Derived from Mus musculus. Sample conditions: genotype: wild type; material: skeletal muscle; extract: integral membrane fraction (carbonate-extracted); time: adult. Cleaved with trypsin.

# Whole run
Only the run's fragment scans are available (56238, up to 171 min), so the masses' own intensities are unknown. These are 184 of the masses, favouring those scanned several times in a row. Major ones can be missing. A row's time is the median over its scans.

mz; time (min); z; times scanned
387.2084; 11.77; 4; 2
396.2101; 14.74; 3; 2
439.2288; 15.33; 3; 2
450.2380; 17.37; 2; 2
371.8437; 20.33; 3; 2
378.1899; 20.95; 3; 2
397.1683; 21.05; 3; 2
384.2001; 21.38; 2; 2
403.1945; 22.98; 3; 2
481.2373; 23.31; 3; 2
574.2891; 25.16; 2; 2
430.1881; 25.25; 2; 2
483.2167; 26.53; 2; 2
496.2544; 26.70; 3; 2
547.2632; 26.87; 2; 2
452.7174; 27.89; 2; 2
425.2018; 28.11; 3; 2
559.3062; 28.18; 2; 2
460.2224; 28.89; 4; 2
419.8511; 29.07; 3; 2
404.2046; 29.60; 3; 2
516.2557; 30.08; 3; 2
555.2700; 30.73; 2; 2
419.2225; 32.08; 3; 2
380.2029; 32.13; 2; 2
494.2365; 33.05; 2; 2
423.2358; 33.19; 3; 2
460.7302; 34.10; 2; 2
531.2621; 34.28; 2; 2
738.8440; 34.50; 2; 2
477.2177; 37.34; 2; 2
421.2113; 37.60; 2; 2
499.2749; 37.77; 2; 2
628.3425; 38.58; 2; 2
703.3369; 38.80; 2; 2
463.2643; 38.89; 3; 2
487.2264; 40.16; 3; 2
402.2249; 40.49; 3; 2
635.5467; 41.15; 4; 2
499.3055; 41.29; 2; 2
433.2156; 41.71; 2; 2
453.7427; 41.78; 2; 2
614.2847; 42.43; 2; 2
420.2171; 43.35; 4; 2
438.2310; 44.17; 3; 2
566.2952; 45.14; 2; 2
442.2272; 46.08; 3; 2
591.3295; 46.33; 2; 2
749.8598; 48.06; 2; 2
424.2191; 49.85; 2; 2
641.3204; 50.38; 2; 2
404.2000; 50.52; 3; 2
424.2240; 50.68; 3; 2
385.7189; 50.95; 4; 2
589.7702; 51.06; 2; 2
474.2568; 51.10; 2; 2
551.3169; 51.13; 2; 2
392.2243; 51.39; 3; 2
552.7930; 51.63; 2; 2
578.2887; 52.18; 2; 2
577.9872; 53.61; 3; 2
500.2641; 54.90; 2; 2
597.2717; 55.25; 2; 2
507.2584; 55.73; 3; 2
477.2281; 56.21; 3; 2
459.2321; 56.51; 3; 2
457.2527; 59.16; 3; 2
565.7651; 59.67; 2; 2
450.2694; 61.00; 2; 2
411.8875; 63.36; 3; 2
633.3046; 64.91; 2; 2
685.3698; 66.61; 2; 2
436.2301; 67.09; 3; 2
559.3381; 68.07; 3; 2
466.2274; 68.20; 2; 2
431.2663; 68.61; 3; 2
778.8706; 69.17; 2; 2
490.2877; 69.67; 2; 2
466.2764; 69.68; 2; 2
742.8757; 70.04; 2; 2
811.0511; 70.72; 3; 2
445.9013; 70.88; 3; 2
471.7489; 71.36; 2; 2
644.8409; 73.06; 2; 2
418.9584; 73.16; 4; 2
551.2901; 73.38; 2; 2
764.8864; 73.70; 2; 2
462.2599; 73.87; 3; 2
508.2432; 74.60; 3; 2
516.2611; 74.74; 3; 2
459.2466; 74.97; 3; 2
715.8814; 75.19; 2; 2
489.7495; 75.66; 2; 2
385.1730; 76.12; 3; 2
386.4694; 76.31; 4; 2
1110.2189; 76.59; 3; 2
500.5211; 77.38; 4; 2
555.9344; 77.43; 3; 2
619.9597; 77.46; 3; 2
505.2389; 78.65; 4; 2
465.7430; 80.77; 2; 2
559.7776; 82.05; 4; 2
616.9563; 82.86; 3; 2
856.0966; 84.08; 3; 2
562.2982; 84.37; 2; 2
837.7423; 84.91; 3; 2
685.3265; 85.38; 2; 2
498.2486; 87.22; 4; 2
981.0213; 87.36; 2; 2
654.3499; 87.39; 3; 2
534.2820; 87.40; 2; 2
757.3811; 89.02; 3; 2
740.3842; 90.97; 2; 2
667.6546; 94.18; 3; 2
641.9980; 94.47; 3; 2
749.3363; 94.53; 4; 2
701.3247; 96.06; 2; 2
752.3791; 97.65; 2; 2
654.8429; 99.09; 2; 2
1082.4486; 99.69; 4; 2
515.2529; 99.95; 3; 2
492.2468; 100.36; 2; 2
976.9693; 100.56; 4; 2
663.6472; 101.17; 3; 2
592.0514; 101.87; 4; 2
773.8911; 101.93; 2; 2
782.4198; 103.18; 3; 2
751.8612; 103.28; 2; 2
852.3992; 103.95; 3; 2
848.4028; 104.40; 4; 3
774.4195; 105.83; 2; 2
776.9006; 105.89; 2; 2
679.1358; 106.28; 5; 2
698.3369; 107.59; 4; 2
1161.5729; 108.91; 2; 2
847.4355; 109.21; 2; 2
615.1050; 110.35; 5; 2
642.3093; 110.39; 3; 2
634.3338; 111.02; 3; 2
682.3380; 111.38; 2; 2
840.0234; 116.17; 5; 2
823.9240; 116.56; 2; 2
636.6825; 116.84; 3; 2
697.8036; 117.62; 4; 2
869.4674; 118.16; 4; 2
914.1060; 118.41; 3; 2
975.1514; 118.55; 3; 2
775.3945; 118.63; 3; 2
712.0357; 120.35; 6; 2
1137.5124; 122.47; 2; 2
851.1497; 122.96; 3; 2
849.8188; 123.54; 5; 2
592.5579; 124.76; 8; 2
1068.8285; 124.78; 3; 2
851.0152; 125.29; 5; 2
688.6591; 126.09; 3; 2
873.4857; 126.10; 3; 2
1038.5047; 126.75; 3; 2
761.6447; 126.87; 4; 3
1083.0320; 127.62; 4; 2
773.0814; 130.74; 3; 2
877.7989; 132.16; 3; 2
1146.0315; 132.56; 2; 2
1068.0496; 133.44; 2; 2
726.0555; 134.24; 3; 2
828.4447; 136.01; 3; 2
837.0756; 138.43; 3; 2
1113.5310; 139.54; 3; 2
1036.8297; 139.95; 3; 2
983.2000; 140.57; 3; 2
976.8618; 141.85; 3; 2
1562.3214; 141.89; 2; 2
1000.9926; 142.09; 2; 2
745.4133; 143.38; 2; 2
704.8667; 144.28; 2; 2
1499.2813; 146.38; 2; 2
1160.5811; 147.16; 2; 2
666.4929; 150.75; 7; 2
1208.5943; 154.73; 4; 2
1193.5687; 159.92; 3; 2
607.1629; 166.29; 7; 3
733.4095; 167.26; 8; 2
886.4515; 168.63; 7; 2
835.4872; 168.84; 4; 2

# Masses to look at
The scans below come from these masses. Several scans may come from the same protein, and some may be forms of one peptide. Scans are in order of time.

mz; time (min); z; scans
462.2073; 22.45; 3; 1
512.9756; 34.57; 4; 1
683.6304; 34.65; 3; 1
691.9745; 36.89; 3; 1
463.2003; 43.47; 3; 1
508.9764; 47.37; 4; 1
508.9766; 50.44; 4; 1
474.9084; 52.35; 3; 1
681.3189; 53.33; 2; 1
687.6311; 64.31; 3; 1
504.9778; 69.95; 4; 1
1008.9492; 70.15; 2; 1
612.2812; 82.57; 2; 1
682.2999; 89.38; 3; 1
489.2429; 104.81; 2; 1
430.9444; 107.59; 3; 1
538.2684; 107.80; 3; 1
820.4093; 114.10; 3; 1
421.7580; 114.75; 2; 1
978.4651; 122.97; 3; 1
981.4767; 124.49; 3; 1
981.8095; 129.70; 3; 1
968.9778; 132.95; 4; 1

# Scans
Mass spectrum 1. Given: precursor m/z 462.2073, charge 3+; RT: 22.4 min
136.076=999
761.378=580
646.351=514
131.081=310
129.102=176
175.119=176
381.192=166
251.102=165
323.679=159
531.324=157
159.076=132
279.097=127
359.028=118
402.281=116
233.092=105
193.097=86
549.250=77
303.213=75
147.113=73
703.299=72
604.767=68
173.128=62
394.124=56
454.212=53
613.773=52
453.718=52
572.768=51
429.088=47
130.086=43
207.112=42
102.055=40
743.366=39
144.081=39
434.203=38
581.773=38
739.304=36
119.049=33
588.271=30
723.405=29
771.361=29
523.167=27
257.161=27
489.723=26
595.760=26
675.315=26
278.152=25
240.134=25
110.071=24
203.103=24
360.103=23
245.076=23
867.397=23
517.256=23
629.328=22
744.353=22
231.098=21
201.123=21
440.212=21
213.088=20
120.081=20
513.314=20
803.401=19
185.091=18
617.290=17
Annotation: y1 +K = 147.113 | y2 +M = 278.152 | y6 = 739.304 | y7 +K = 867.397 | y7^2 = 434.203 | y9^2 +TE = 549.250 | y10^2 +E = 613.773 | b2 +SA = 159.076 | y1-H2O = 129.102 | y1-NH3 = 130.086 | y6-CH4SO = 675.315 | y7-CH4SO = 803.401 | y8-H2O^2 = 489.723 | y10-CH4SO^2 = 581.773 | y10-H2O^2 = 604.767 | a2 = 131.081 | imm E = 102.055
Best match: SAETEKEM[Oxidation]ANMK [good, 95%]
Probable co-eluting peptide: YDDEVKR/2 at m/z 462.72, with y1 = 175.119 | b2 = 279.097 | y2 = 303.213 | b3 = 394.124 | y3 = 402.281 | b4 = 523.167 | y4 = 531.324 | y5 = 646.351 | y6 = 761.378

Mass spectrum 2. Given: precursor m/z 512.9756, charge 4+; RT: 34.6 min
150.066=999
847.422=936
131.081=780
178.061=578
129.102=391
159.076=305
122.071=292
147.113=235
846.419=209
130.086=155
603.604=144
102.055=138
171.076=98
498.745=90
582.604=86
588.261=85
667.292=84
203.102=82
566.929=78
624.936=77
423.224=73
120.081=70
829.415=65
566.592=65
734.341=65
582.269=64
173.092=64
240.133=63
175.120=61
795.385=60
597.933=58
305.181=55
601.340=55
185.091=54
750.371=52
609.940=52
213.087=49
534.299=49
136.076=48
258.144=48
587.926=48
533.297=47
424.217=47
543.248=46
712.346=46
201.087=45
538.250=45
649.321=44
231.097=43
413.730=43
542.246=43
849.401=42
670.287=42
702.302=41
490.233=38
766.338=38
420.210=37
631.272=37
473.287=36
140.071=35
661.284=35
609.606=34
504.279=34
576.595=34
Relative to scan 1, this peptide measures about 664.27 Da heavier. Recurring here: scan 1's b2 and y1. Moved by the same mass, divided by the ion's charge: scan 1's y7^2 to 766.338 (y12^2 here).
Annotation: y1 +K = 147.113 | y3 +FE = 423.224 | y4 +D = 538.250 | y5 +E = 667.292 | y6 +K = 795.385 | y12^2 = 766.338 | y14^3 +TE = 587.926 | b2 +SA = 159.076 | y1-H2O = 129.102 | y1-NH3 = 130.086 | y2-H2O = 258.144 | y12-CH4SO^2 = 734.341 | a2 = 131.081 | imm E = 102.055 | imm F = 120.081 | y14^3+i = 588.261
Best match: SAETEKEM[Oxidation]ANM[Oxidation]KEDFEK [firm, 99%]

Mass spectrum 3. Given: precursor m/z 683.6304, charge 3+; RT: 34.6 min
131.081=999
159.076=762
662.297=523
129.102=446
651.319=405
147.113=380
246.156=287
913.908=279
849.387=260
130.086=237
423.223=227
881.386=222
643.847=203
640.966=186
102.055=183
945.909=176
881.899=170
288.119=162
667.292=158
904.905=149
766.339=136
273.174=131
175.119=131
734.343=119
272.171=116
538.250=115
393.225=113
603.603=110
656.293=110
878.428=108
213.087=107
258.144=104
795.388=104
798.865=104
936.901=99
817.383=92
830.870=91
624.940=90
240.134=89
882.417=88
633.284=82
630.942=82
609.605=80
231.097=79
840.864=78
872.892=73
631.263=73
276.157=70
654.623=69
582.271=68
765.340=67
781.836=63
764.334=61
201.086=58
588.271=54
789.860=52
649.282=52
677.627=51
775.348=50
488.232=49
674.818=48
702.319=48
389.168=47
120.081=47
The same neutral mass as scan 2, in a different charge state and at about the same time. Recurring here: that scan's b2, y1, y3, y4, y5, y6 and y12^2.
Annotation: y1 +K = 147.113 | y2 +E = 276.157 | y3 +F = 423.223 | y4 +D = 538.250 | y5 +E = 667.292 | y6 +K = 795.388 | y12^2 = 766.339 | y13^2 +E = 830.870 | y14^2 +T = 881.386 | y15^2 +E = 945.909 | y15^3 = 630.942 | y16^3 +A = 654.623 | b2 +SA = 159.076 | b3 +E = 288.119 | b4 +T = 389.168 | b7 +EKE = 775.348 | y1-H2O = 129.102 | y1-NH3 = 130.086 | y2-H2O = 258.144 | y5-H2O = 649.282 | y7-CH4SO = 878.428 | y12-CH4SO^2 = 734.343 | y13-CH4SO^2 = 798.865 | y14-CH4SO^2 = 849.387 | y15-CH4SO^2 = 913.908 | y15-H2O^2 = 936.901 | a2 = 131.081 | precursor-CH4SO^3 = 662.297 | precursor-H2O^3 = 677.627 | int(AE) = 201.086 | int(ET-H2O) = 213.087 | int(ET) = 231.097 | int(ETEK) = 488.232 | imm E = 102.055 | imm F = 120.081
Best match: SAETEKEM[Oxidation]ANM[Oxidation]KEDFEK [firm, 99%]

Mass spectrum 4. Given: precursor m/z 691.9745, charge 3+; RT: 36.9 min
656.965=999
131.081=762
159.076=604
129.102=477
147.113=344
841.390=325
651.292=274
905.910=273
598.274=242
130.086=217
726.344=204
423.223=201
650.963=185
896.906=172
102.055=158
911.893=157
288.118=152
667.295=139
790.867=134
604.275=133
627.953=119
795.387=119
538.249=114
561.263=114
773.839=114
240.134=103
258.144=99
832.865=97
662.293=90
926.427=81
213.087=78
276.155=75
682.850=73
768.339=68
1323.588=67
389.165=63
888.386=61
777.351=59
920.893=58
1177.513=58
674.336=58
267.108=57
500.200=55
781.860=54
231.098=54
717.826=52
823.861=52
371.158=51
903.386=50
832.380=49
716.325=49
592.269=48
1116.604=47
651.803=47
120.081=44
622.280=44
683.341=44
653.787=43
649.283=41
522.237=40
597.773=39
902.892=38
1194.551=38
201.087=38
Compared with scan 2, this peptide measures about 25.03 Da heavier. Shared peaks include scan 2's b2, y1, y3, y4, y5 and y6.
Annotation: y1 +K = 147.113 | y2 +E = 276.155 | y3 +F = 423.223 | y4 +D = 538.249 | y5 +E = 667.295 | y6 +K = 795.387 | y7 +M = 926.427 | b2 +SA = 159.076 | b3 +E = 288.118 | b4 +T = 389.165 | y1-H2O = 129.102 | y1-NH3 = 130.086 | y2-H2O = 258.144 | y5-H2O = 649.283 | b4-H2O = 371.158 | b5-H2O = 500.200 | a2 = 131.081 | imm E = 102.055 | imm F = 120.081
Best match: SAETEK[Carbamidomethyl]EMANMKEDFEK [tentative, 50%] or SAETEKE[Carbamidomethyl]MANMKEDFEK [speculative, 10%] or SAETEKEM[Carbamidomethyl]ANMKEDFEK [speculative, 10%]

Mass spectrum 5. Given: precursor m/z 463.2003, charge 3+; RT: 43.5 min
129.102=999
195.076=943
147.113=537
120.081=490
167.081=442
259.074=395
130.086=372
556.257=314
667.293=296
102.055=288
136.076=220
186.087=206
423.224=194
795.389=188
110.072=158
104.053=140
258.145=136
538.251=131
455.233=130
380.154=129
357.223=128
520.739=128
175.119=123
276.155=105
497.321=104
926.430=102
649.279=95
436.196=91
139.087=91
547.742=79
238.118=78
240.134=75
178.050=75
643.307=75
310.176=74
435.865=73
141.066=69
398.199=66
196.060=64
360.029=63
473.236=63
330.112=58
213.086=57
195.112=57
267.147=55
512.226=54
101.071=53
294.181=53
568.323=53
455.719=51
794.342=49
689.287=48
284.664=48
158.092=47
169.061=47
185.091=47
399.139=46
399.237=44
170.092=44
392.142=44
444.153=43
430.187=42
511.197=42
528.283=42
Against scan 3, this peptide measures about 661.29 Da lighter. Shared peaks include scan 3's y1, y2, y3, y4, y5 and y6.
Annotation: y1 +K = 147.113 | y2 +E = 276.155 | y3 +F = 423.224 | y4 +D = 538.251 | y5 +E = 667.293 | y6 +K = 795.389 | y6^2 = 398.199 | y7 +M = 926.430 | y8^2 +N = 520.739 | y9^2 +A = 556.257 | y1-H2O = 129.102 | y1-NH3 = 130.086 | y2-H2O = 258.145 | y5-H2O = 649.279 | y8-NH3^2 = 512.226 | y9-NH3^2 = 547.742 | b2-CH4SO = 213.086 | b2-H2O = 259.074 | b3-H2O = 330.112 | b4-H2O = 444.153 | a1 = 102.055 | int(AN-CO) = 158.092 | int(AN) = 186.087 | int(EDF) = 392.142 | imm M = 104.053 | imm F = 120.081
Best match: EM[Oxidation]ANMKEDFEK [firm, 99%]

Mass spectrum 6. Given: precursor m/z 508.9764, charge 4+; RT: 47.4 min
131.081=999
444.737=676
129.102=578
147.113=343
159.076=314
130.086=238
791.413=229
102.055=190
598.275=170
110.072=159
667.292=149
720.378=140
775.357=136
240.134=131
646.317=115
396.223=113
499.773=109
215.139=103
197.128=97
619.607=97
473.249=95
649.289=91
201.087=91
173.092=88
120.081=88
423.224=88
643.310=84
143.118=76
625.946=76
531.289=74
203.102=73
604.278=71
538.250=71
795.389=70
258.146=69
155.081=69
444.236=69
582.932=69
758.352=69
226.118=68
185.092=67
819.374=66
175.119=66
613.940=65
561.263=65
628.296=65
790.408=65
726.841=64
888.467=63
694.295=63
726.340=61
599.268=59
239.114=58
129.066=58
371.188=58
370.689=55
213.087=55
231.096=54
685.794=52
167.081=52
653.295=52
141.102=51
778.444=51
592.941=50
Compared with scan 3, this peptide measures about 15.99 Da lighter. The peaks in common include scan 3's b2, y1, y3, y4, y5 and y6. Moved by the same mass, divided by the ion's charge: scan 3's y16^3 to 649.289.
Annotation: y1 +K = 147.113 | y3 +FE = 423.224 | y4 +D = 538.250 | y5 +E = 667.292 | y6 +K = 795.389 | y11^2 = 694.295 | y16^3 = 649.289 | b2 +SA = 159.076 | y1-H2O = 129.102 | y1-NH3 = 130.086 | y2-H2O = 258.146 | b6-H2O = 628.296 | a2 = 131.081 | imm E = 102.055 | imm F = 120.081
Best match: SAETEKEM[Oxidation]ANMKEDFEK [tentative, 55%] or SAETEKEMANM[Oxidation]KEDFEK [tentative, 45%]

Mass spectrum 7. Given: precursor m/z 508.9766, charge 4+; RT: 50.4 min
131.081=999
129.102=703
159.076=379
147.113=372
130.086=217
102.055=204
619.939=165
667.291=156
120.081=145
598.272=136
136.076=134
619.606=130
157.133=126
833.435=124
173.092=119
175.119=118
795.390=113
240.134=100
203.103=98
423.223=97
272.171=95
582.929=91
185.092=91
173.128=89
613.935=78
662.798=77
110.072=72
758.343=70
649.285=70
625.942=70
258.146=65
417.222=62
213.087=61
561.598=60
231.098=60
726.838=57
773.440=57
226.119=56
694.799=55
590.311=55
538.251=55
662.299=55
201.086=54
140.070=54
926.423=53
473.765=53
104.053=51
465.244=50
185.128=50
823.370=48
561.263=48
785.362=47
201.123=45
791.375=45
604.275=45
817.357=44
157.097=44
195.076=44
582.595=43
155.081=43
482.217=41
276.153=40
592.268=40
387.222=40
Compared with scan 3, this peptide measures about 15.99 Da lighter. Shared peaks include that scan's b2, y1, y2, y3, y4, y5 and y6. Shifted by that mass, divided by the ion's charge: scan 3's y12^2 to 758.343, y16^3 to 649.285.
Annotation: y1 +K = 147.113 | y2 +E = 276.153 | y3 +F = 423.223 | y4 +D = 538.251 | y5 +E = 667.291 | y6 +K = 795.390 | y7 +M = 926.423 | y12^2 = 758.343 | y14^3 +TE = 582.595 | y16^3 +AE = 649.285 | b2 +SA = 159.076 | y1-H2O = 129.102 | y1-NH3 = 130.086 | y2-H2O = 258.146 | a2 = 131.081 | int(AE-CO) = 173.092 | int(AE) = 201.086 | int(ET-CO) = 203.103 | int(ET-H2O) = 213.087 | int(ET) = 231.098 | imm E = 102.055 | imm M = 104.053 | imm F = 120.081
Best match: SAETEKEM[Oxidation]ANMKEDFEK [good, 85%] or SAETEKEMANM[Oxidation]KEDFEK [speculative, 15%]

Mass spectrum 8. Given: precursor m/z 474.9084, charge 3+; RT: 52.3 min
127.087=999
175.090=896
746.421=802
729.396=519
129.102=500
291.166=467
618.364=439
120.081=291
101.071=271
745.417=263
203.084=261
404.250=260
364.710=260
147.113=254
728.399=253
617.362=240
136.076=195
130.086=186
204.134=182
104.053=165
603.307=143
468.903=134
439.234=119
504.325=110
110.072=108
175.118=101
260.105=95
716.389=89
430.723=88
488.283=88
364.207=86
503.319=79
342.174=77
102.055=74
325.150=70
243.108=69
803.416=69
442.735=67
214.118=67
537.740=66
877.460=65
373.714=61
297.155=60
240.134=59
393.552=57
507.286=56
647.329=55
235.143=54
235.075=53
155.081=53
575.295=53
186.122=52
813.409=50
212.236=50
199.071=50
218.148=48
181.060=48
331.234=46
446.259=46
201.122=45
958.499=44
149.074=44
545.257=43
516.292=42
Annotation: y1 +K = 147.113 | y2 +A = 218.148 | y3 +L = 331.234 | y4 +D = 446.259 | y5 +E = 575.295 | y9^2 = 516.292 | y10^3 +F = 393.552 | y11^2 +D = 647.329 | b5^2 = 325.150 | y1-H2O = 129.102 | y1-NH3 = 130.086 | y2-NH3 = 201.122 | y9-H2O^2 = 507.286 | b9-H2O^2 = 537.740 | a1 = 102.055 | precursor-H2O^3 = 468.903 | imm F = 120.081
Best match: EDFEKAKEDLAK [good, 90%]
Probable co-eluting peptide: AMQNVLSGK/2 at m/z 474.25, with b2 = 203.084 | y2 = 204.134 | y3 = 291.166 | y4 = 404.250 | y5 = 503.319 | y6 = 617.362 | y7 = 745.417

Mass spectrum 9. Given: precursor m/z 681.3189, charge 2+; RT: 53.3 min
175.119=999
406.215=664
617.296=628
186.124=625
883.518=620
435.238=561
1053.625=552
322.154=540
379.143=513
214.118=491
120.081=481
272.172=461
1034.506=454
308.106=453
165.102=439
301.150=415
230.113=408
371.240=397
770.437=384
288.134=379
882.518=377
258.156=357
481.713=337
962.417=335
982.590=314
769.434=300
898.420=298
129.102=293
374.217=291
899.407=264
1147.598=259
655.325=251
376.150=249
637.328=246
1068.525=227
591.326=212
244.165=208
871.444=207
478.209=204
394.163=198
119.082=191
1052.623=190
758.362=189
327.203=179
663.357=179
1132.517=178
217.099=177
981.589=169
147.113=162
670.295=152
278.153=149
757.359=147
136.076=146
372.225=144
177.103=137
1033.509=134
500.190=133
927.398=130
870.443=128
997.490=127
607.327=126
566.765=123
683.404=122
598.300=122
Annotation: y1 +R = 175.119 | y2 +M[Oxidation] = 322.154 | y3 +L = 435.238 | y4 +Y = 598.300 | y5 +G = 655.325 | y6^2 +R = 406.215 | y7 +C[Trioxidation] = 962.417 | y7^2 = 481.713 | y9 +AV = 1132.517 | y9^2 = 566.765 | b2 +TQ = 230.113 | b3 +A = 301.150 | b8 = 927.398 | y2-CH4SO = 258.156 | y3-CH4SO = 371.240 | y5-CH4SO = 591.326 | y6-CH4SO^2 = 374.217 | y7-CH4SO = 898.420 | y8-CH4SO = 997.490 | y9-CH4SO = 1068.525 | a8 = 899.407 | int(AVC[Trioxidation]R) = 478.209 | imm Y = 136.076
Best match: TQAVC[Trioxidation]RGYLM[Oxidation]R [good, 90%]

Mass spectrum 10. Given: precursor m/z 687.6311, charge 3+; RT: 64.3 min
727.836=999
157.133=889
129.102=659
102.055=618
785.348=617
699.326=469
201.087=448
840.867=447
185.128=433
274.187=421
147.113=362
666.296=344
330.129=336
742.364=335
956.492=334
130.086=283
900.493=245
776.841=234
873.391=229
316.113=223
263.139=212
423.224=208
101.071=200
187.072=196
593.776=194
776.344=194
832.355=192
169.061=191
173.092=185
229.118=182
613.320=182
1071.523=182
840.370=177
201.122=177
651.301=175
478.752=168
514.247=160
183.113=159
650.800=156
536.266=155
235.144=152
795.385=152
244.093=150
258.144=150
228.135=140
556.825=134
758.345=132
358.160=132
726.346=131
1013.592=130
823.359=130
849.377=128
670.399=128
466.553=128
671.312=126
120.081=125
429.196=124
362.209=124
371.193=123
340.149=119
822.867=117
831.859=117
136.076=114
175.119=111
Annotation: y1 +K = 147.113 | y3 +FE = 423.224 | y6 +KED = 795.385 | y12^2 = 758.345 | y13^2 +E = 822.867 | y14^2 +T = 873.391 | b2 +[Formyl]-SA = 187.072 | b3 +E = 316.113 | y1-H2O = 129.102 | y1-NH3 = 130.086 | y2-H2O = 258.144 | y12-CH4SO^2 = 726.346 | b2-H2O = 169.061 | precursor-CH4SO^3 = 666.296 | imm E = 102.055 | imm F = 120.081
Best match: [Formyl]-SAETEKEMANM[Oxidation]KEDFEK [speculative, 25%] or [Formyl]-SAETEKEM[Oxidation]ANMKEDFEK [speculative, 15%]

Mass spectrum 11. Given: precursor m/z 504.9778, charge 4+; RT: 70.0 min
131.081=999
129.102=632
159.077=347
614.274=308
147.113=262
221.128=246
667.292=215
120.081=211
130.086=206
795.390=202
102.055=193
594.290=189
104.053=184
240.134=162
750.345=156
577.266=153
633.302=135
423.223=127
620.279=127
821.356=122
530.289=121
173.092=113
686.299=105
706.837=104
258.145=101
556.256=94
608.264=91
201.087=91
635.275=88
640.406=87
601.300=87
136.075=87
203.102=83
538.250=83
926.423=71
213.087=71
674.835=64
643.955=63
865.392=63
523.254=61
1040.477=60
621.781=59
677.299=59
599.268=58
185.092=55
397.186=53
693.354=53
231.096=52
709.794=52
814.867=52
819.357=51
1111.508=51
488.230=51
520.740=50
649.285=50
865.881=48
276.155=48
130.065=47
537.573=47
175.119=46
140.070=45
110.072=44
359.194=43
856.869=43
Relative to scan 7, this peptide measures about 16.00 Da lighter. The peaks in common include scan 7's b2, y1, y2, y3, y4, y5, y6 and y7. Moved by the same mass, divided by the ion's charge: that scan's y12^2 to 750.345, y14^3 to 577.266, y16^3 to 643.955.
Annotation: y1 +K = 147.113 | y2 +E = 276.155 | y3 +F = 423.223 | y4 +D = 538.250 | y5 +E = 667.292 | y6 +K = 795.390 | y7 +M = 926.423 | y8 +N = 1040.477 | y8^2 = 520.740 | y9 +A = 1111.508 | y9^2 = 556.256 | y10^2 +M = 621.781 | y11^2 +E = 686.299 | y12^2 +K = 750.345 | y13^2 +E = 814.867 | y14^2 +T = 865.392 | y14^3 = 577.266 | y15^3 +E = 620.279 | y16^3 +A = 643.955 | b2 +SA = 159.077 | y1-H2O = 129.102 | y1-NH3 = 130.086 | y2-H2O = 258.145 | y5-H2O = 649.285 | y11-H2O^2 = 677.299 | y14-NH3^2 = 856.869 | a2 = 131.081 | int(AE-CO) = 173.092 | int(AE) = 201.087 | int(ET-CO) = 203.102 | int(ET-H2O) = 213.087 | int(ET) = 231.096 | int(TEK) = 359.194 | imm E = 102.055 | imm M = 104.053 | imm F = 120.081
Best match: SAETEKEMANMKEDFEK [firm, 99%]

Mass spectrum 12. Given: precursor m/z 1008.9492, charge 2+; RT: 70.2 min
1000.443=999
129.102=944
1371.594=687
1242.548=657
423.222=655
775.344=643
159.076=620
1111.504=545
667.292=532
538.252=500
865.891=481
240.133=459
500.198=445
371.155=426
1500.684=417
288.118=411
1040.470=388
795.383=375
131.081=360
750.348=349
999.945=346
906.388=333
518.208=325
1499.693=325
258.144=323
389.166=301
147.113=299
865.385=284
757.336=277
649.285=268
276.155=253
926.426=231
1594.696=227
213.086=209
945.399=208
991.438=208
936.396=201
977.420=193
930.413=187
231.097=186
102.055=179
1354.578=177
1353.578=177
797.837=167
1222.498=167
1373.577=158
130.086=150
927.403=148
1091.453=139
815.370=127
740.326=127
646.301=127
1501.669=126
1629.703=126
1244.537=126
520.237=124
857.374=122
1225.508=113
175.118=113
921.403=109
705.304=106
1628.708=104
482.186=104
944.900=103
The same neutral mass as scan 11, in a different charge state and at about the same time. Recurring here: that scan's y4, y5, y6, y7, y8, y9, y12^2 and y14^2.
Annotation: y1 +K = 147.113 | y2 +E = 276.155 | y3 +F = 423.222 | y4 +D = 538.252 | y5 +E = 667.292 | y6 +K = 795.383 | y7 +M = 926.426 | y8 +N = 1040.470 | y9 +A = 1111.504 | y10 +M = 1242.548 | y11 +E = 1371.594 | y12 +K = 1499.693 | y12^2 = 750.348 | y13 +E = 1628.708 | y14^2 +T = 865.385 | b2 +SA = 159.076 | b3 +E = 288.118 | b4 +T = 389.166 | b5 +E = 518.208 | b6 +K = 646.301 | b7 +E = 775.344 | b8 +M = 906.388 | b9 +A = 977.420 | b10 +N = 1091.453 | b11 +M = 1222.498 | b13^2 +KE = 740.326 | b14^2 +D = 797.837 | y1-H2O = 129.102 | y1-NH3 = 130.086 | y2-H2O = 258.144 | y4-H2O = 520.237 | y5-H2O = 649.285 | y10-NH3 = 1225.508 | y11-H2O = 1353.578 | y11-NH3 = 1354.578 | y15-NH3^2 = 921.403 | b4-H2O = 371.155 | b5-H2O = 500.198 | b7-H2O = 757.336 | a2 = 131.081 | precursor-H2O^2 = 999.945 | precursor-NH3^2 = 1000.443 | int(ET-H2O) = 213.086 | int(ET) = 231.097 | imm E = 102.055 | y14^2+i = 865.891 | y12+i = 1500.684 | y13+i = 1629.703
Best match: SAETEKEMANMKEDFEK [firm, 99%]

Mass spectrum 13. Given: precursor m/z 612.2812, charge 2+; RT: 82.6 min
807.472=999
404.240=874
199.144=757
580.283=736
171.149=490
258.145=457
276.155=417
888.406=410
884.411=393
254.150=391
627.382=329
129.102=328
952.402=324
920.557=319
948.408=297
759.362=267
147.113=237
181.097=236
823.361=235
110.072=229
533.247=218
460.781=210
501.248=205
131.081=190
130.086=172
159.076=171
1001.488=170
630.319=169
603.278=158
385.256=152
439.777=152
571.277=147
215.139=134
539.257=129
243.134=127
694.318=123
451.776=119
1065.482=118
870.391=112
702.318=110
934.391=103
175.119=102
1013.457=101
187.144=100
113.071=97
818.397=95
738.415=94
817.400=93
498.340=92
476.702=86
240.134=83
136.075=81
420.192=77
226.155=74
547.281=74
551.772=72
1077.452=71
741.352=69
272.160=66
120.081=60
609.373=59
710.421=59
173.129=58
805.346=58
Annotation: y1 +K = 147.113 | y2 +E = 276.155 | y4 +RD = 547.281 | y5 +M[Oxidation] = 694.318 | y6 +E = 823.361 | y7 +E = 952.402 | y7^2 = 476.702 | y8 +L = 1065.482 | y8^2 = 533.247 | b2 +GT = 159.076 | b3 +L = 272.160 | b8 = 948.408 | b9 +E = 1077.452 | y1-H2O = 129.102 | y1-NH3 = 130.086 | y2-H2O = 258.145 | y5-CH4SO = 630.319 | y6-CH4SO = 759.362 | y6-H2O = 805.346 | y7-CH4SO = 888.406 | y7-H2O = 934.391 | y8-CH4SO = 1001.488 | y8-CH4SO^2 = 501.248 | b3-H2O = 254.150 | b8-CH4SO = 884.411 | b9-CH4SO = 1013.457 | a2 = 131.081 | precursor-CH4SO^2 = 580.283 | precursor-H2O^2 = 603.278
Best match: GTLEEM[Oxidation]RDEK [firm, 99%]

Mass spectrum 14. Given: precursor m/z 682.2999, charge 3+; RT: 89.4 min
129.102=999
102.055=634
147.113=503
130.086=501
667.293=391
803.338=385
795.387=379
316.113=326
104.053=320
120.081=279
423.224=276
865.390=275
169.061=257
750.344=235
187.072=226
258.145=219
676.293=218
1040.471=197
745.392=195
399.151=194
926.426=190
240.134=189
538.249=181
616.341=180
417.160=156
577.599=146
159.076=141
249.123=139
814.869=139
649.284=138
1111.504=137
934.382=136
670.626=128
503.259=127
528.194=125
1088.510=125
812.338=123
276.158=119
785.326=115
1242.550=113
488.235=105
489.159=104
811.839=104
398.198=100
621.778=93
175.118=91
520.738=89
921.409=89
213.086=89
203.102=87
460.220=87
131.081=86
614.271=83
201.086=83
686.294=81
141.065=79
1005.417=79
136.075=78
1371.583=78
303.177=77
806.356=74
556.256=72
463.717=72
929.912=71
Relative to scan 12, this peptide measures about 27.99 Da heavier. Shared peaks include that scan's y6, y7, y8, y9, y10, y11, y12^2 and y14^2. Moved by the same mass: scan 12's b2 to 187.072, b3 to 316.113, b4 to 417.160, b7 to 803.338, b8 to 934.382.
Annotation: y1 +K = 147.113 | y2 +E = 276.158 | y3 +F = 423.224 | y4 +D = 538.249 | y5 +E = 667.293 | y6 +K = 795.387 | y6^2 = 398.198 | y7 +M = 926.426 | y7^2 = 463.717 | y8 +N = 1040.471 | y8^2 = 520.738 | y9 +A = 1111.504 | y9^2 = 556.256 | y10 +M = 1242.550 | y10^2 = 621.778 | y11 +E = 1371.583 | y11^2 = 686.294 | y12^2 +K = 750.344 | y13^2 +E = 814.869 | y14^2 +T = 865.390 | y15^2 +E = 929.912 | b2 +[Formyl]-SA = 187.072 | b3 +E = 316.113 | b4 +T = 417.160 | b7 +EKE = 803.338 | b8 +M = 934.382 | b9 +A = 1005.417 | b14^2 = 811.839 | y1-H2O = 129.102 | y1-NH3 = 130.086 | y2-H2O = 258.145 | y5-H2O = 649.284 | y13-NH3^2 = 806.356 | y15-NH3^2 = 921.409 | b2-H2O = 169.061 | b4-H2O = 399.151 | b5-H2O = 528.194 | b7-H2O = 785.326 | a2 = 159.076 | precursor-H2O^3 = 676.293 | int(AE) = 201.086 | int(KEMA) = 460.220 | int(ETEK) = 488.235 | imm E = 102.055 | imm M = 104.053 | imm F = 120.081 | b14^2+i = 812.338
Best match: [Formyl]-SAETEKEMANMKEDFEK [good, 85%]

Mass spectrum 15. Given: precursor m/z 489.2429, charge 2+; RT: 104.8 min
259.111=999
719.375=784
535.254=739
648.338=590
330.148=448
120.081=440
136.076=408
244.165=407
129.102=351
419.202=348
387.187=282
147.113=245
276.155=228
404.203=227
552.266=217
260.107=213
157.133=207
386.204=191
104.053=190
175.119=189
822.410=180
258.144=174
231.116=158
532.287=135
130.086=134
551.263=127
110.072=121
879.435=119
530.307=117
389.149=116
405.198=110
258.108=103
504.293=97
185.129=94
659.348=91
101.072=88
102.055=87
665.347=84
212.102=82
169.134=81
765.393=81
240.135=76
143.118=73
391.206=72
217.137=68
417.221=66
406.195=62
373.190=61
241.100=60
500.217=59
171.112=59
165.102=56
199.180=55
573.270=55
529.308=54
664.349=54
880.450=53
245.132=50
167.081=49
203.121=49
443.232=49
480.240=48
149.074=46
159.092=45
Annotation: y1 +K = 147.113 | y2 +E = 276.155 | y4 +MQ = 535.254 | y5 +L = 648.338 | y6 +A = 719.375 | b2 +[Formyl]-MV = 259.111 | b3 +A = 330.148 | b4 +L = 443.232 | y1-H2O = 129.102 | y1-NH3 = 130.086 | y2-H2O = 258.144 | y3-H2O = 386.204 | y3-NH3 = 387.187 | b2-H2O = 241.100 | a2 = 231.116 | precursor-H2O^2 = 480.240 | int(VA-CO) = 143.118 | int(AL-CO) = 157.133 | int(VA) = 171.112 | int(AL) = 185.129 | int(LM-CO) = 217.137 | int(LM) = 245.132 | int(QE) = 258.108 | int(MQ) = 260.107 | int(LMQ) = 373.190 | int(MQE) = 389.149 | imm Q = 101.072 | imm E = 102.055 | imm M = 104.053
Best match: [Formyl]-MVALMQEK [good, 85%]

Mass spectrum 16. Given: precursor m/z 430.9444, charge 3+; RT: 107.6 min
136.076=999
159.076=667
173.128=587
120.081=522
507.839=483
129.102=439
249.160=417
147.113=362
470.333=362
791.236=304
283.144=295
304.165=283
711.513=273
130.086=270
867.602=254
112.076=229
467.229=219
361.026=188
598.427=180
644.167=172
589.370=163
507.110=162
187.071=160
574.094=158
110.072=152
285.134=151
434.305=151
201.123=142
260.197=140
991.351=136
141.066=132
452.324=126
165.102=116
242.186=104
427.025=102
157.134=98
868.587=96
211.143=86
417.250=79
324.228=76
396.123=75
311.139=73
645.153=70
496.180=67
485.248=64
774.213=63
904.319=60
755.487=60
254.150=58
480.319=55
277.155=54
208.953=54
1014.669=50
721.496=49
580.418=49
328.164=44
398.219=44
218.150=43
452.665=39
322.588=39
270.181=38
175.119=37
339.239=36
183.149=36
Annotation: y1 +K = 147.113 | y2 +L = 260.197 | y4 +PL = 470.333 | y5 +K = 598.427 | y6 +I = 711.513 | y7 +K[Formyl] = 867.602 | y7^2 = 434.305 | y8 +F = 1014.669 | y8^2 = 507.839 | y9^2 +Y = 589.370 | b2 +LY = 277.155 | y1-H2O = 129.102 | y1-NH3 = 130.086 | y2-H2O = 242.186 | y4-H2O = 452.324 | a2 = 249.160 | int(PL-CO) = 183.149 | int(PL) = 211.143 | int(K[Formyl]I) = 270.181 | int(YF-CO) = 283.144 | int(FK[Formyl]) = 304.165 | int(YF) = 311.139 | int(PLL) = 324.228 | int(IKP) = 339.239 | int(FK[Formyl]I) = 417.250 | int(YFK[Formyl]) = 467.229 | imm F = 120.081 | imm Y = 136.076
Best match: LYFK[Formyl]IKPLLK [good, 90%]

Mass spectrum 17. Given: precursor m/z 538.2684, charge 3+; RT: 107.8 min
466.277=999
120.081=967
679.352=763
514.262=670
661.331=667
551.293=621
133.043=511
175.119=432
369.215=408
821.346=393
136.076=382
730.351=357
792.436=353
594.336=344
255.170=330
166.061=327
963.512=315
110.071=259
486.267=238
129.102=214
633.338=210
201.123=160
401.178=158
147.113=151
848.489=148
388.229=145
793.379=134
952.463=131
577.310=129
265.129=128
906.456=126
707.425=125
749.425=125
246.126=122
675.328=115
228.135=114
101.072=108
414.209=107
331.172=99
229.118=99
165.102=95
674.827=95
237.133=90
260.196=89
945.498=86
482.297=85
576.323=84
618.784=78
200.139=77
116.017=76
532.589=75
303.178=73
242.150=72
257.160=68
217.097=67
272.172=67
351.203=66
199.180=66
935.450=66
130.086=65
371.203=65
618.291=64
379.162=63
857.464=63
Annotation: y1 +R = 175.119 | y3 +NV = 388.229 | y4 +Y = 551.293 | y5 +Q = 679.352 | y6 +I = 792.436 | y7 +C[Carbamidomethyl] = 952.463 | b3 +[Formyl]-RES = 401.178 | b4 +I = 514.262 | b5 +F = 661.331 | b5^2 = 331.172 | y2-NH3 = 257.160 | y3-NH3 = 371.203 | a4 = 486.267 | a5 = 633.338 | precursor-NH3^3 = 532.589 | int(SI) = 201.123 | int(IQ) = 242.150 | imm Q = 101.072 | imm F = 120.081 | imm C(cam) = 133.043 | imm Y = 136.076
Best match: [Formyl]-RESIFC[Carbamidomethyl]IQYNVR [fair, 70%] or RES[Formyl]IFC[Carbamidomethyl]IQYNVR [speculative, 15%]

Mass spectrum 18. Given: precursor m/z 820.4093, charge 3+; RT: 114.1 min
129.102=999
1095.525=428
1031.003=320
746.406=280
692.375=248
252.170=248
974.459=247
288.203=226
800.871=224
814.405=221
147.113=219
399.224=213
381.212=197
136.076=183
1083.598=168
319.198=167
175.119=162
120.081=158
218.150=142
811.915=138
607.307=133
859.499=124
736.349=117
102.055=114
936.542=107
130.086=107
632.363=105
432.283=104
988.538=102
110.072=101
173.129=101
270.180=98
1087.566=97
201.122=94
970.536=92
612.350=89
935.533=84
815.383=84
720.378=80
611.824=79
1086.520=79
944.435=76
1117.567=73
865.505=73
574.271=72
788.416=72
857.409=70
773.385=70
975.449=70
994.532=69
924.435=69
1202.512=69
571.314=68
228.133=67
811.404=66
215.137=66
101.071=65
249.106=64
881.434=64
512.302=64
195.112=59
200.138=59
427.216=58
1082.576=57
Annotation: y1 +K = 147.113 | y2 +A = 218.150 | y3 +T = 319.198 | y4 +L = 432.283 | y6 +AE = 632.363 | y7 +N = 746.406 | y9 +EI = 988.538 | y10 +E = 1117.567 | y17^2 = 974.459 | y18^2 +L = 1031.003 | y19^2 +E = 1095.525 | y20^3 +K = 773.385 | b2 +[Formyl]-IK = 270.180 | b3 +E = 399.224 | b4 +L = 512.302 | b10^2 = 607.307 | b12^2 +EE = 736.349 | b13^2 +E = 800.871 | b14^2 +I = 857.409 | y1-H2O = 129.102 | y1-NH3 = 130.086 | y2-H2O = 200.138 | y2-NH3 = 201.122 | y19-H2O^2 = 1086.520 | b2-H2O = 252.170 | b3-H2O = 381.212 | precursor-H2O^3 = 814.405 | int(LT) = 215.137 | int(IN) = 228.133 | imm E = 102.055
Best match: [Formyl]-IKELTERAEDEEEINAELTAK [good, 85%]

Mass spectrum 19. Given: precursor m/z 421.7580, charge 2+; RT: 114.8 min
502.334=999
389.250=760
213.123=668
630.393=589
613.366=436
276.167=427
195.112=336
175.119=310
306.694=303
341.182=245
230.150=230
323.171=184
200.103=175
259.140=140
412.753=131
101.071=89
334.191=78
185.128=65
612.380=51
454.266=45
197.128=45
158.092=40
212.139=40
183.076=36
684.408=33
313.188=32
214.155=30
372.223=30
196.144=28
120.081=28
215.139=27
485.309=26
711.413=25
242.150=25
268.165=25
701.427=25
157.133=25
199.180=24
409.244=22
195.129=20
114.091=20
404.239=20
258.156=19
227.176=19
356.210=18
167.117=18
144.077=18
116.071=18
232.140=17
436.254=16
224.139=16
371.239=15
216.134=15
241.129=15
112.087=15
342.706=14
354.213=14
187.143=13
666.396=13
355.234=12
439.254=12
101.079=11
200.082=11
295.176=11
Annotation: y1 +R = 175.119 | y2 +T = 276.167 | y3 +I = 389.250 | y4 +L = 502.334 | y5 +Q = 630.393 | y6 +A = 701.427 | b2 +[Formyl]-LA = 213.123 | b3 +Q = 341.182 | b4 +L = 454.266 | y1-NH3 = 158.092 | y2-H2O = 258.156 | y2-NH3 = 259.140 | y3-H2O = 371.239 | y3-NH3 = 372.223 | y4-NH3 = 485.309 | y5-H2O = 612.380 | y5-NH3 = 613.366 | y5-H2O^2 = 306.694 | y6-NH3 = 684.408 | y6-NH3^2 = 342.706 | b2-H2O = 195.112 | b3-H2O = 323.171 | b4-H2O = 436.254 | a1 = 114.091 | a2 = 185.128 | a3 = 313.188 | precursor-H2O^2 = 412.753 | int(IT-CO) = 187.143 | int(IT-H2O) = 197.128 | int(LI-CO) = 199.180 | int(AQ) = 200.103 | int(QL-CO) = 214.155 | int(IT) = 215.139 | int(LI) = 227.176 | int(QL) = 242.150 | int(QLI) = 355.234 | imm Q = 101.071 | imm R-NH3 = 112.087
Best match: [Formyl]-LAQLITR [tentative, 45%] or [Formyl]-LAQIITR [tentative, 45%]

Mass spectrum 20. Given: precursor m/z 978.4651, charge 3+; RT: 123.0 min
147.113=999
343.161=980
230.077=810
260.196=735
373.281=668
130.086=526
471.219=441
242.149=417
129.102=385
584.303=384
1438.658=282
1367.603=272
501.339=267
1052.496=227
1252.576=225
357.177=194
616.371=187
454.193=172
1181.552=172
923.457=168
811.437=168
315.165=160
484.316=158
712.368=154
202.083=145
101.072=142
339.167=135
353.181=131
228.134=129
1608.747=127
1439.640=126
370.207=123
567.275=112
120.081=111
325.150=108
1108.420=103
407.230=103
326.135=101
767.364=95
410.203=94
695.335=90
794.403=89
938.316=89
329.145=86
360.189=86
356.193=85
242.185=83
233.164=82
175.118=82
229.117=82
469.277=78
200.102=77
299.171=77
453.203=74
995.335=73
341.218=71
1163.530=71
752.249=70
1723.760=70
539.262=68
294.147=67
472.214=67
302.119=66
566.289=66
Annotation: y1 +K = 147.113 | y2 +I = 260.196 | y3 +L = 373.281 | y4 +Q = 501.339 | y5 +D = 616.371 | y6 +C[Trioxidation] = 767.364 | y7 +R = 923.457 | y8 +E = 1052.496 | y9 +E = 1181.552 | y10 +A = 1252.576 | y11 +D = 1367.603 | y12 +A = 1438.658 | y14 +GL = 1608.747 | y15 +D = 1723.760 | b2 +ND = 230.077 | b3 +L = 343.161 | b4 +Q = 471.219 | b5 +L = 584.303 | b6 +Q = 712.368 | b7 +V = 811.437 | y1-H2O = 129.102 | y1-NH3 = 130.086 | y2-H2O = 242.185 | y4-NH3 = 484.316 | y9-H2O = 1163.530 | b3-H2O = 325.150 | b3-NH3 = 326.135 | b4-H2O = 453.203 | b4-NH3 = 454.193 | b5-H2O = 566.289 | b5-NH3 = 567.275 | b6-NH3 = 695.335 | b7-NH3 = 794.403 | a2 = 202.083 | a3 = 315.165 | int(QA) = 200.102 | int(QV) = 228.134 | int(DL) = 229.117 | int(LQ) = 242.149 | int(VQA) = 299.171 | int(QAE) = 329.145 | int(LQV) = 341.218 | int(QVQ) = 356.193 | int(DLQ) = 357.177 | int(QLQ) = 370.207 | int(QLQV) = 469.277 | imm Q = 101.072
Best match: NDLQLQVQAEADGLADAEERC[Trioxidation]DQLIK [good, 90%]

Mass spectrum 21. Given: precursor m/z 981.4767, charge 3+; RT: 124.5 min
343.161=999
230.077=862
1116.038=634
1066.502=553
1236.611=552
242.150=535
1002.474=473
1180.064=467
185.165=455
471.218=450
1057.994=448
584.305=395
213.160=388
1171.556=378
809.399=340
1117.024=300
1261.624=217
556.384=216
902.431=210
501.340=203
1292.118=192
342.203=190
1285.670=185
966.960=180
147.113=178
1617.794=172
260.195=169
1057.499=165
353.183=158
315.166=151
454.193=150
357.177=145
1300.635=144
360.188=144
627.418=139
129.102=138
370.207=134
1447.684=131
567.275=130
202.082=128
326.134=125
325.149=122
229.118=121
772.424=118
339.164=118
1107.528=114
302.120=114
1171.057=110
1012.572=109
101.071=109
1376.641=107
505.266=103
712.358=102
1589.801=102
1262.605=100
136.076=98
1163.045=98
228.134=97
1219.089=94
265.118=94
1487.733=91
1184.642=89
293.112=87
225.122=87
Relative to scan 20, this peptide measures about 9.03 Da heavier. Recurring here: scan 20's b2, b3, b4, b5, b6, y1, y2 and y4. Moved by the same mass: scan 20's y10 to 1261.624, y11 to 1376.641, y12 to 1447.684, y14 to 1617.794.
Annotation: y1 +K = 147.113 | y2 +I = 260.195 | y4 +QL = 501.340 | y10 = 1261.624 | y11 +D = 1376.641 | y12 +A = 1447.684 | y14 +GL = 1617.794 | y14^2 = 809.399 | y16^2 +AD = 902.431 | y17^2 +E = 966.960 | y18^2 +A = 1002.474 | y19^2 +Q = 1066.502 | y20^2 +V = 1116.038 | y21^2 +Q = 1180.064 | y22^2 +L = 1236.611 | y23^2 +Q = 1300.635 | b2 +ND = 230.077 | b3 +L = 343.161 | b4 +Q = 471.218 | b5 +L = 584.305 | b6 +Q = 712.358 | y1-H2O = 129.102 | y19-H2O^2 = 1057.499 | y19-NH3^2 = 1057.994 | y20-NH3^2 = 1107.528 | y21-H2O^2 = 1171.057 | y21-NH3^2 = 1171.556 | y23-NH3^2 = 1292.118 | b3-H2O = 325.149 | b3-NH3 = 326.134 | b4-NH3 = 454.193 | b5-NH3 = 567.275 | a2 = 202.082 | a3 = 315.166 | int(QV) = 228.134 | int(DL) = 229.118 | int(LQ) = 242.150 | int(DLQ) = 357.177 | int(QLQ) = 370.207 | imm Q = 101.071
Best match: NDLQLQVQAEADGLADAEERC[Carbamidomethyl]DQLIK [firm, 99%]
Probable co-eluting peptide: IVEYLQSYDEITAMTGDGVNDAPALKK/3 at m/z 981.15, with b2 = 213.160 | b3 = 342.203 | b4 = 505.266 | y5 = 556.384 | y6 = 627.418 | y10 = 1012.572 | y13 = 1285.670

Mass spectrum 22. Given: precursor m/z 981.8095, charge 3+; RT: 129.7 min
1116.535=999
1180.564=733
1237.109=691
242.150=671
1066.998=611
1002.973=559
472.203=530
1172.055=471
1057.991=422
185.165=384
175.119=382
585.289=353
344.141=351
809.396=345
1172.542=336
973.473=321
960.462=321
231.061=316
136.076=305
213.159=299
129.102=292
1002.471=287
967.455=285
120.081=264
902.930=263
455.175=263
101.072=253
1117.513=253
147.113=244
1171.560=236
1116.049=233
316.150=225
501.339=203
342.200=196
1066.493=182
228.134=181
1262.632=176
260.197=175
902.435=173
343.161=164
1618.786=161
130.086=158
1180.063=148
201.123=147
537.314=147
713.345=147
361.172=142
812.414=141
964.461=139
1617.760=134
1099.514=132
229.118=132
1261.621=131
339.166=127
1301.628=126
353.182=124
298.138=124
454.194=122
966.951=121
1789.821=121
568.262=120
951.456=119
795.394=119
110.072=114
Relative to scan 21, the neutral mass is about 1.00 Da heavier. Recurring here: scan 21's y4, y10, y14^2, y16^2, y17^2, y18^2, y19^2 and y21^2. Moved by the same mass: that scan's b6 to 713.345.
Annotation: y1 +K = 147.113 | y2 +I = 260.197 | y4 +QL = 501.339 | y10 = 1261.621 | y14^2 = 809.396 | y16^2 +AD = 902.435 | y17^2 +E = 966.951 | y18^2 +A = 1002.471 | y19^2 +Q = 1066.493 | y21^2 +QV = 1180.063 | b2 +N[Deamidated]D = 231.061 | b3 +L = 344.141 | b4 +Q = 472.203 | b5 +L = 585.289 | b6 +Q = 713.345 | b7 +V = 812.414 | y1-H2O = 129.102 | y1-NH3 = 130.086 | y19-NH3^2 = 1057.991 | b4-H2O = 454.194 | b4-NH3 = 455.175 | b5-NH3 = 568.262 | b7-NH3 = 795.394 | a3 = 316.150 | int(GLA) = 242.150 | imm Q = 101.072 | y16^2+i = 902.930 | y18^2+i = 1002.973 | y10+i = 1262.632
Best match: N[Deamidated]DLQLQVQAEADGLADAEERC[Carbamidomethyl]DQLIK [firm, 98%]

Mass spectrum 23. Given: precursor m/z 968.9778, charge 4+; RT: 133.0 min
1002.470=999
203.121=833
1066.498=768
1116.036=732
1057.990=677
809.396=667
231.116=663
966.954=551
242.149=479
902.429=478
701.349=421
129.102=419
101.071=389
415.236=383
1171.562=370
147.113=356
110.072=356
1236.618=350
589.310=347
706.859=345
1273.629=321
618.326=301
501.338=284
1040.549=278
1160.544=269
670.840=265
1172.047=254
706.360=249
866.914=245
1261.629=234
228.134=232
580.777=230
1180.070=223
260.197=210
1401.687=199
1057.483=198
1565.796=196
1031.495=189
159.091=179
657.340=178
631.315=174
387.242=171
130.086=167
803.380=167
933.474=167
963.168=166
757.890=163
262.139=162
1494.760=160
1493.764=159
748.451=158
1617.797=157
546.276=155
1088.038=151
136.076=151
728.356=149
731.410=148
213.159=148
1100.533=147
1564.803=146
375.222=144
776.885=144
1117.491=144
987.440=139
Compared with scan 21, this peptide measures about 930.47 Da heavier. Recurring here: that scan's y14^2, y16^2, y17^2, y18^2, y19^2, y20^2, y21^2 and y22^2. Moved by the same mass: that scan's b2 to 1160.544 (b10 here), b3 to 1273.629 (b11 here), b4 to 1401.687 (b12 here).
Annotation: y1 +K = 147.113 | y2 +I = 260.197 | y4 +QL = 501.338 | y10 = 1261.629 | y10^2 = 631.315 | y14 = 1617.797 | y14^2 = 809.396 | y15^2 +D = 866.914 | y16^2 +A = 902.429 | y17^2 +E = 966.954 | y18^2 +A = 1002.470 | y19^2 +Q = 1066.498 | y20^2 +V = 1116.036 | y21^2 +Q = 1180.070 | y22^2 +L = 1236.618 | b2 +MV = 231.116 | b4 +AL = 415.236 | b5 +M = 546.276 | b7 +QE = 803.380 | b10 +KND = 1160.544 | b10^2 = 580.777 | b11 +L = 1273.629 | b12 +Q = 1401.687 | b12^2 = 701.349 | b13^2 +L = 757.890 | y1-H2O = 129.102 | y1-NH3 = 130.086 | y19-NH3^2 = 1057.990 | y21-NH3^2 = 1171.562 | a2 = 203.121 | a4 = 387.242 | int(QV) = 228.134 | int(LQ) = 242.149 | imm Q = 101.071
Best match: MVALMQEKNDLQLQVQAEADGLADAEERC[Carbamidomethyl]DQLIK [firm, 99%]
Probable co-eluting peptide: GKAEAHFSLVHYAGTVDYNIIGWLDK/3 at m/z 968.83, with y2 = 262.139 | y3 = 375.222 | y5 = 618.326 | y6 = 731.410 | b10 = 1040.549 | y13 = 1493.764 | y14 = 1564.803

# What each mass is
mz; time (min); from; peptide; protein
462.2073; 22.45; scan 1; SAETEKEM[Oxidation]ANMK; Myh4 (or a close relative)
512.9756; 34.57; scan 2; SAETEKEM[Oxidation]ANM[Oxidation]KEDFEK; Myh4
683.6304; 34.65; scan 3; SAETEKEM[Oxidation]ANM[Oxidation]KEDFEK; Myh4
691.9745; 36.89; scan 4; SAETEK[Carbamidomethyl]EMANMKEDFEK (uncertain); Myh4, if the peptide is right
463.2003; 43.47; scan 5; EM[Oxidation]ANMKEDFEK; Myh4
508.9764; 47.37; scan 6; SAETEKEM[Oxidation]ANMKEDFEK (site uncertain); Myh4
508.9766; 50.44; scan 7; SAETEKEM[Oxidation]ANMKEDFEK (site uncertain); Myh4
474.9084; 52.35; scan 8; EDFEKAKEDLAK; Myh4
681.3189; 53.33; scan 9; TQAVC[Trioxidation]RGYLM[Oxidation]R; Myh4 (or a close relative)
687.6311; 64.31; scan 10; [Formyl]-SAETEKEMANM[Oxidation]KEDFEK (only a guess); Myh4, if the peptide is right
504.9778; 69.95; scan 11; SAETEKEMANMKEDFEK; Myh4
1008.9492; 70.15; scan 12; SAETEKEMANMKEDFEK; Myh4
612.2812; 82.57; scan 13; GTLEEM[Oxidation]RDEK; Myh4
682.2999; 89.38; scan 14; [Formyl]-SAETEKEMANMKEDFEK; Myh4
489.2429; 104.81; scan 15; [Formyl]-MVALMQEK; Myh4 (or a close relative)
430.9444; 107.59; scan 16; LYFK[Formyl]IKPLLK; Myh4 (or a close relative)
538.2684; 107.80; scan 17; [Formyl]-RESIFC[Carbamidomethyl]IQYNVR (site uncertain); Myh4 (or a close relative)
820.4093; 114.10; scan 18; [Formyl]-IKELTERAEDEEEINAELTAK; Myh4
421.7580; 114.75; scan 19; [Formyl]-LAQLITR (I or L uncertain); Myh4 (or a close relative)
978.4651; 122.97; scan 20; NDLQLQVQAEADGLADAEERC[Trioxidation]DQLIK; Myh4
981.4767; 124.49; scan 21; NDLQLQVQAEADGLADAEERC[Carbamidomethyl]DQLIK; Myh4
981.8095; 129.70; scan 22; N[Deamidated]DLQLQVQAEADGLADAEERC[Carbamidomethyl]DQLIK; Myh4
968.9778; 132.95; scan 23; MVALMQEKNDLQLQVQAEADGLADAEERC[Carbamidomethyl]DQLIK; Myh4

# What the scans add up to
- Scans 1, 2, 3, 5, 6, 7, 8, 9, 11, 12, 13, 14, 15, 16, 17, 18, 19, 20, 21, 22 and 23: 13 peptides of Myosin-4 (Myh4, Q5SX39). These scans cover residues 775-802, 812-823, 836-869, 881-914 and 923-943 of its 1939 residues. 6 of the peptides could also come from a close relative. Scans 4 and 10 may belong here too.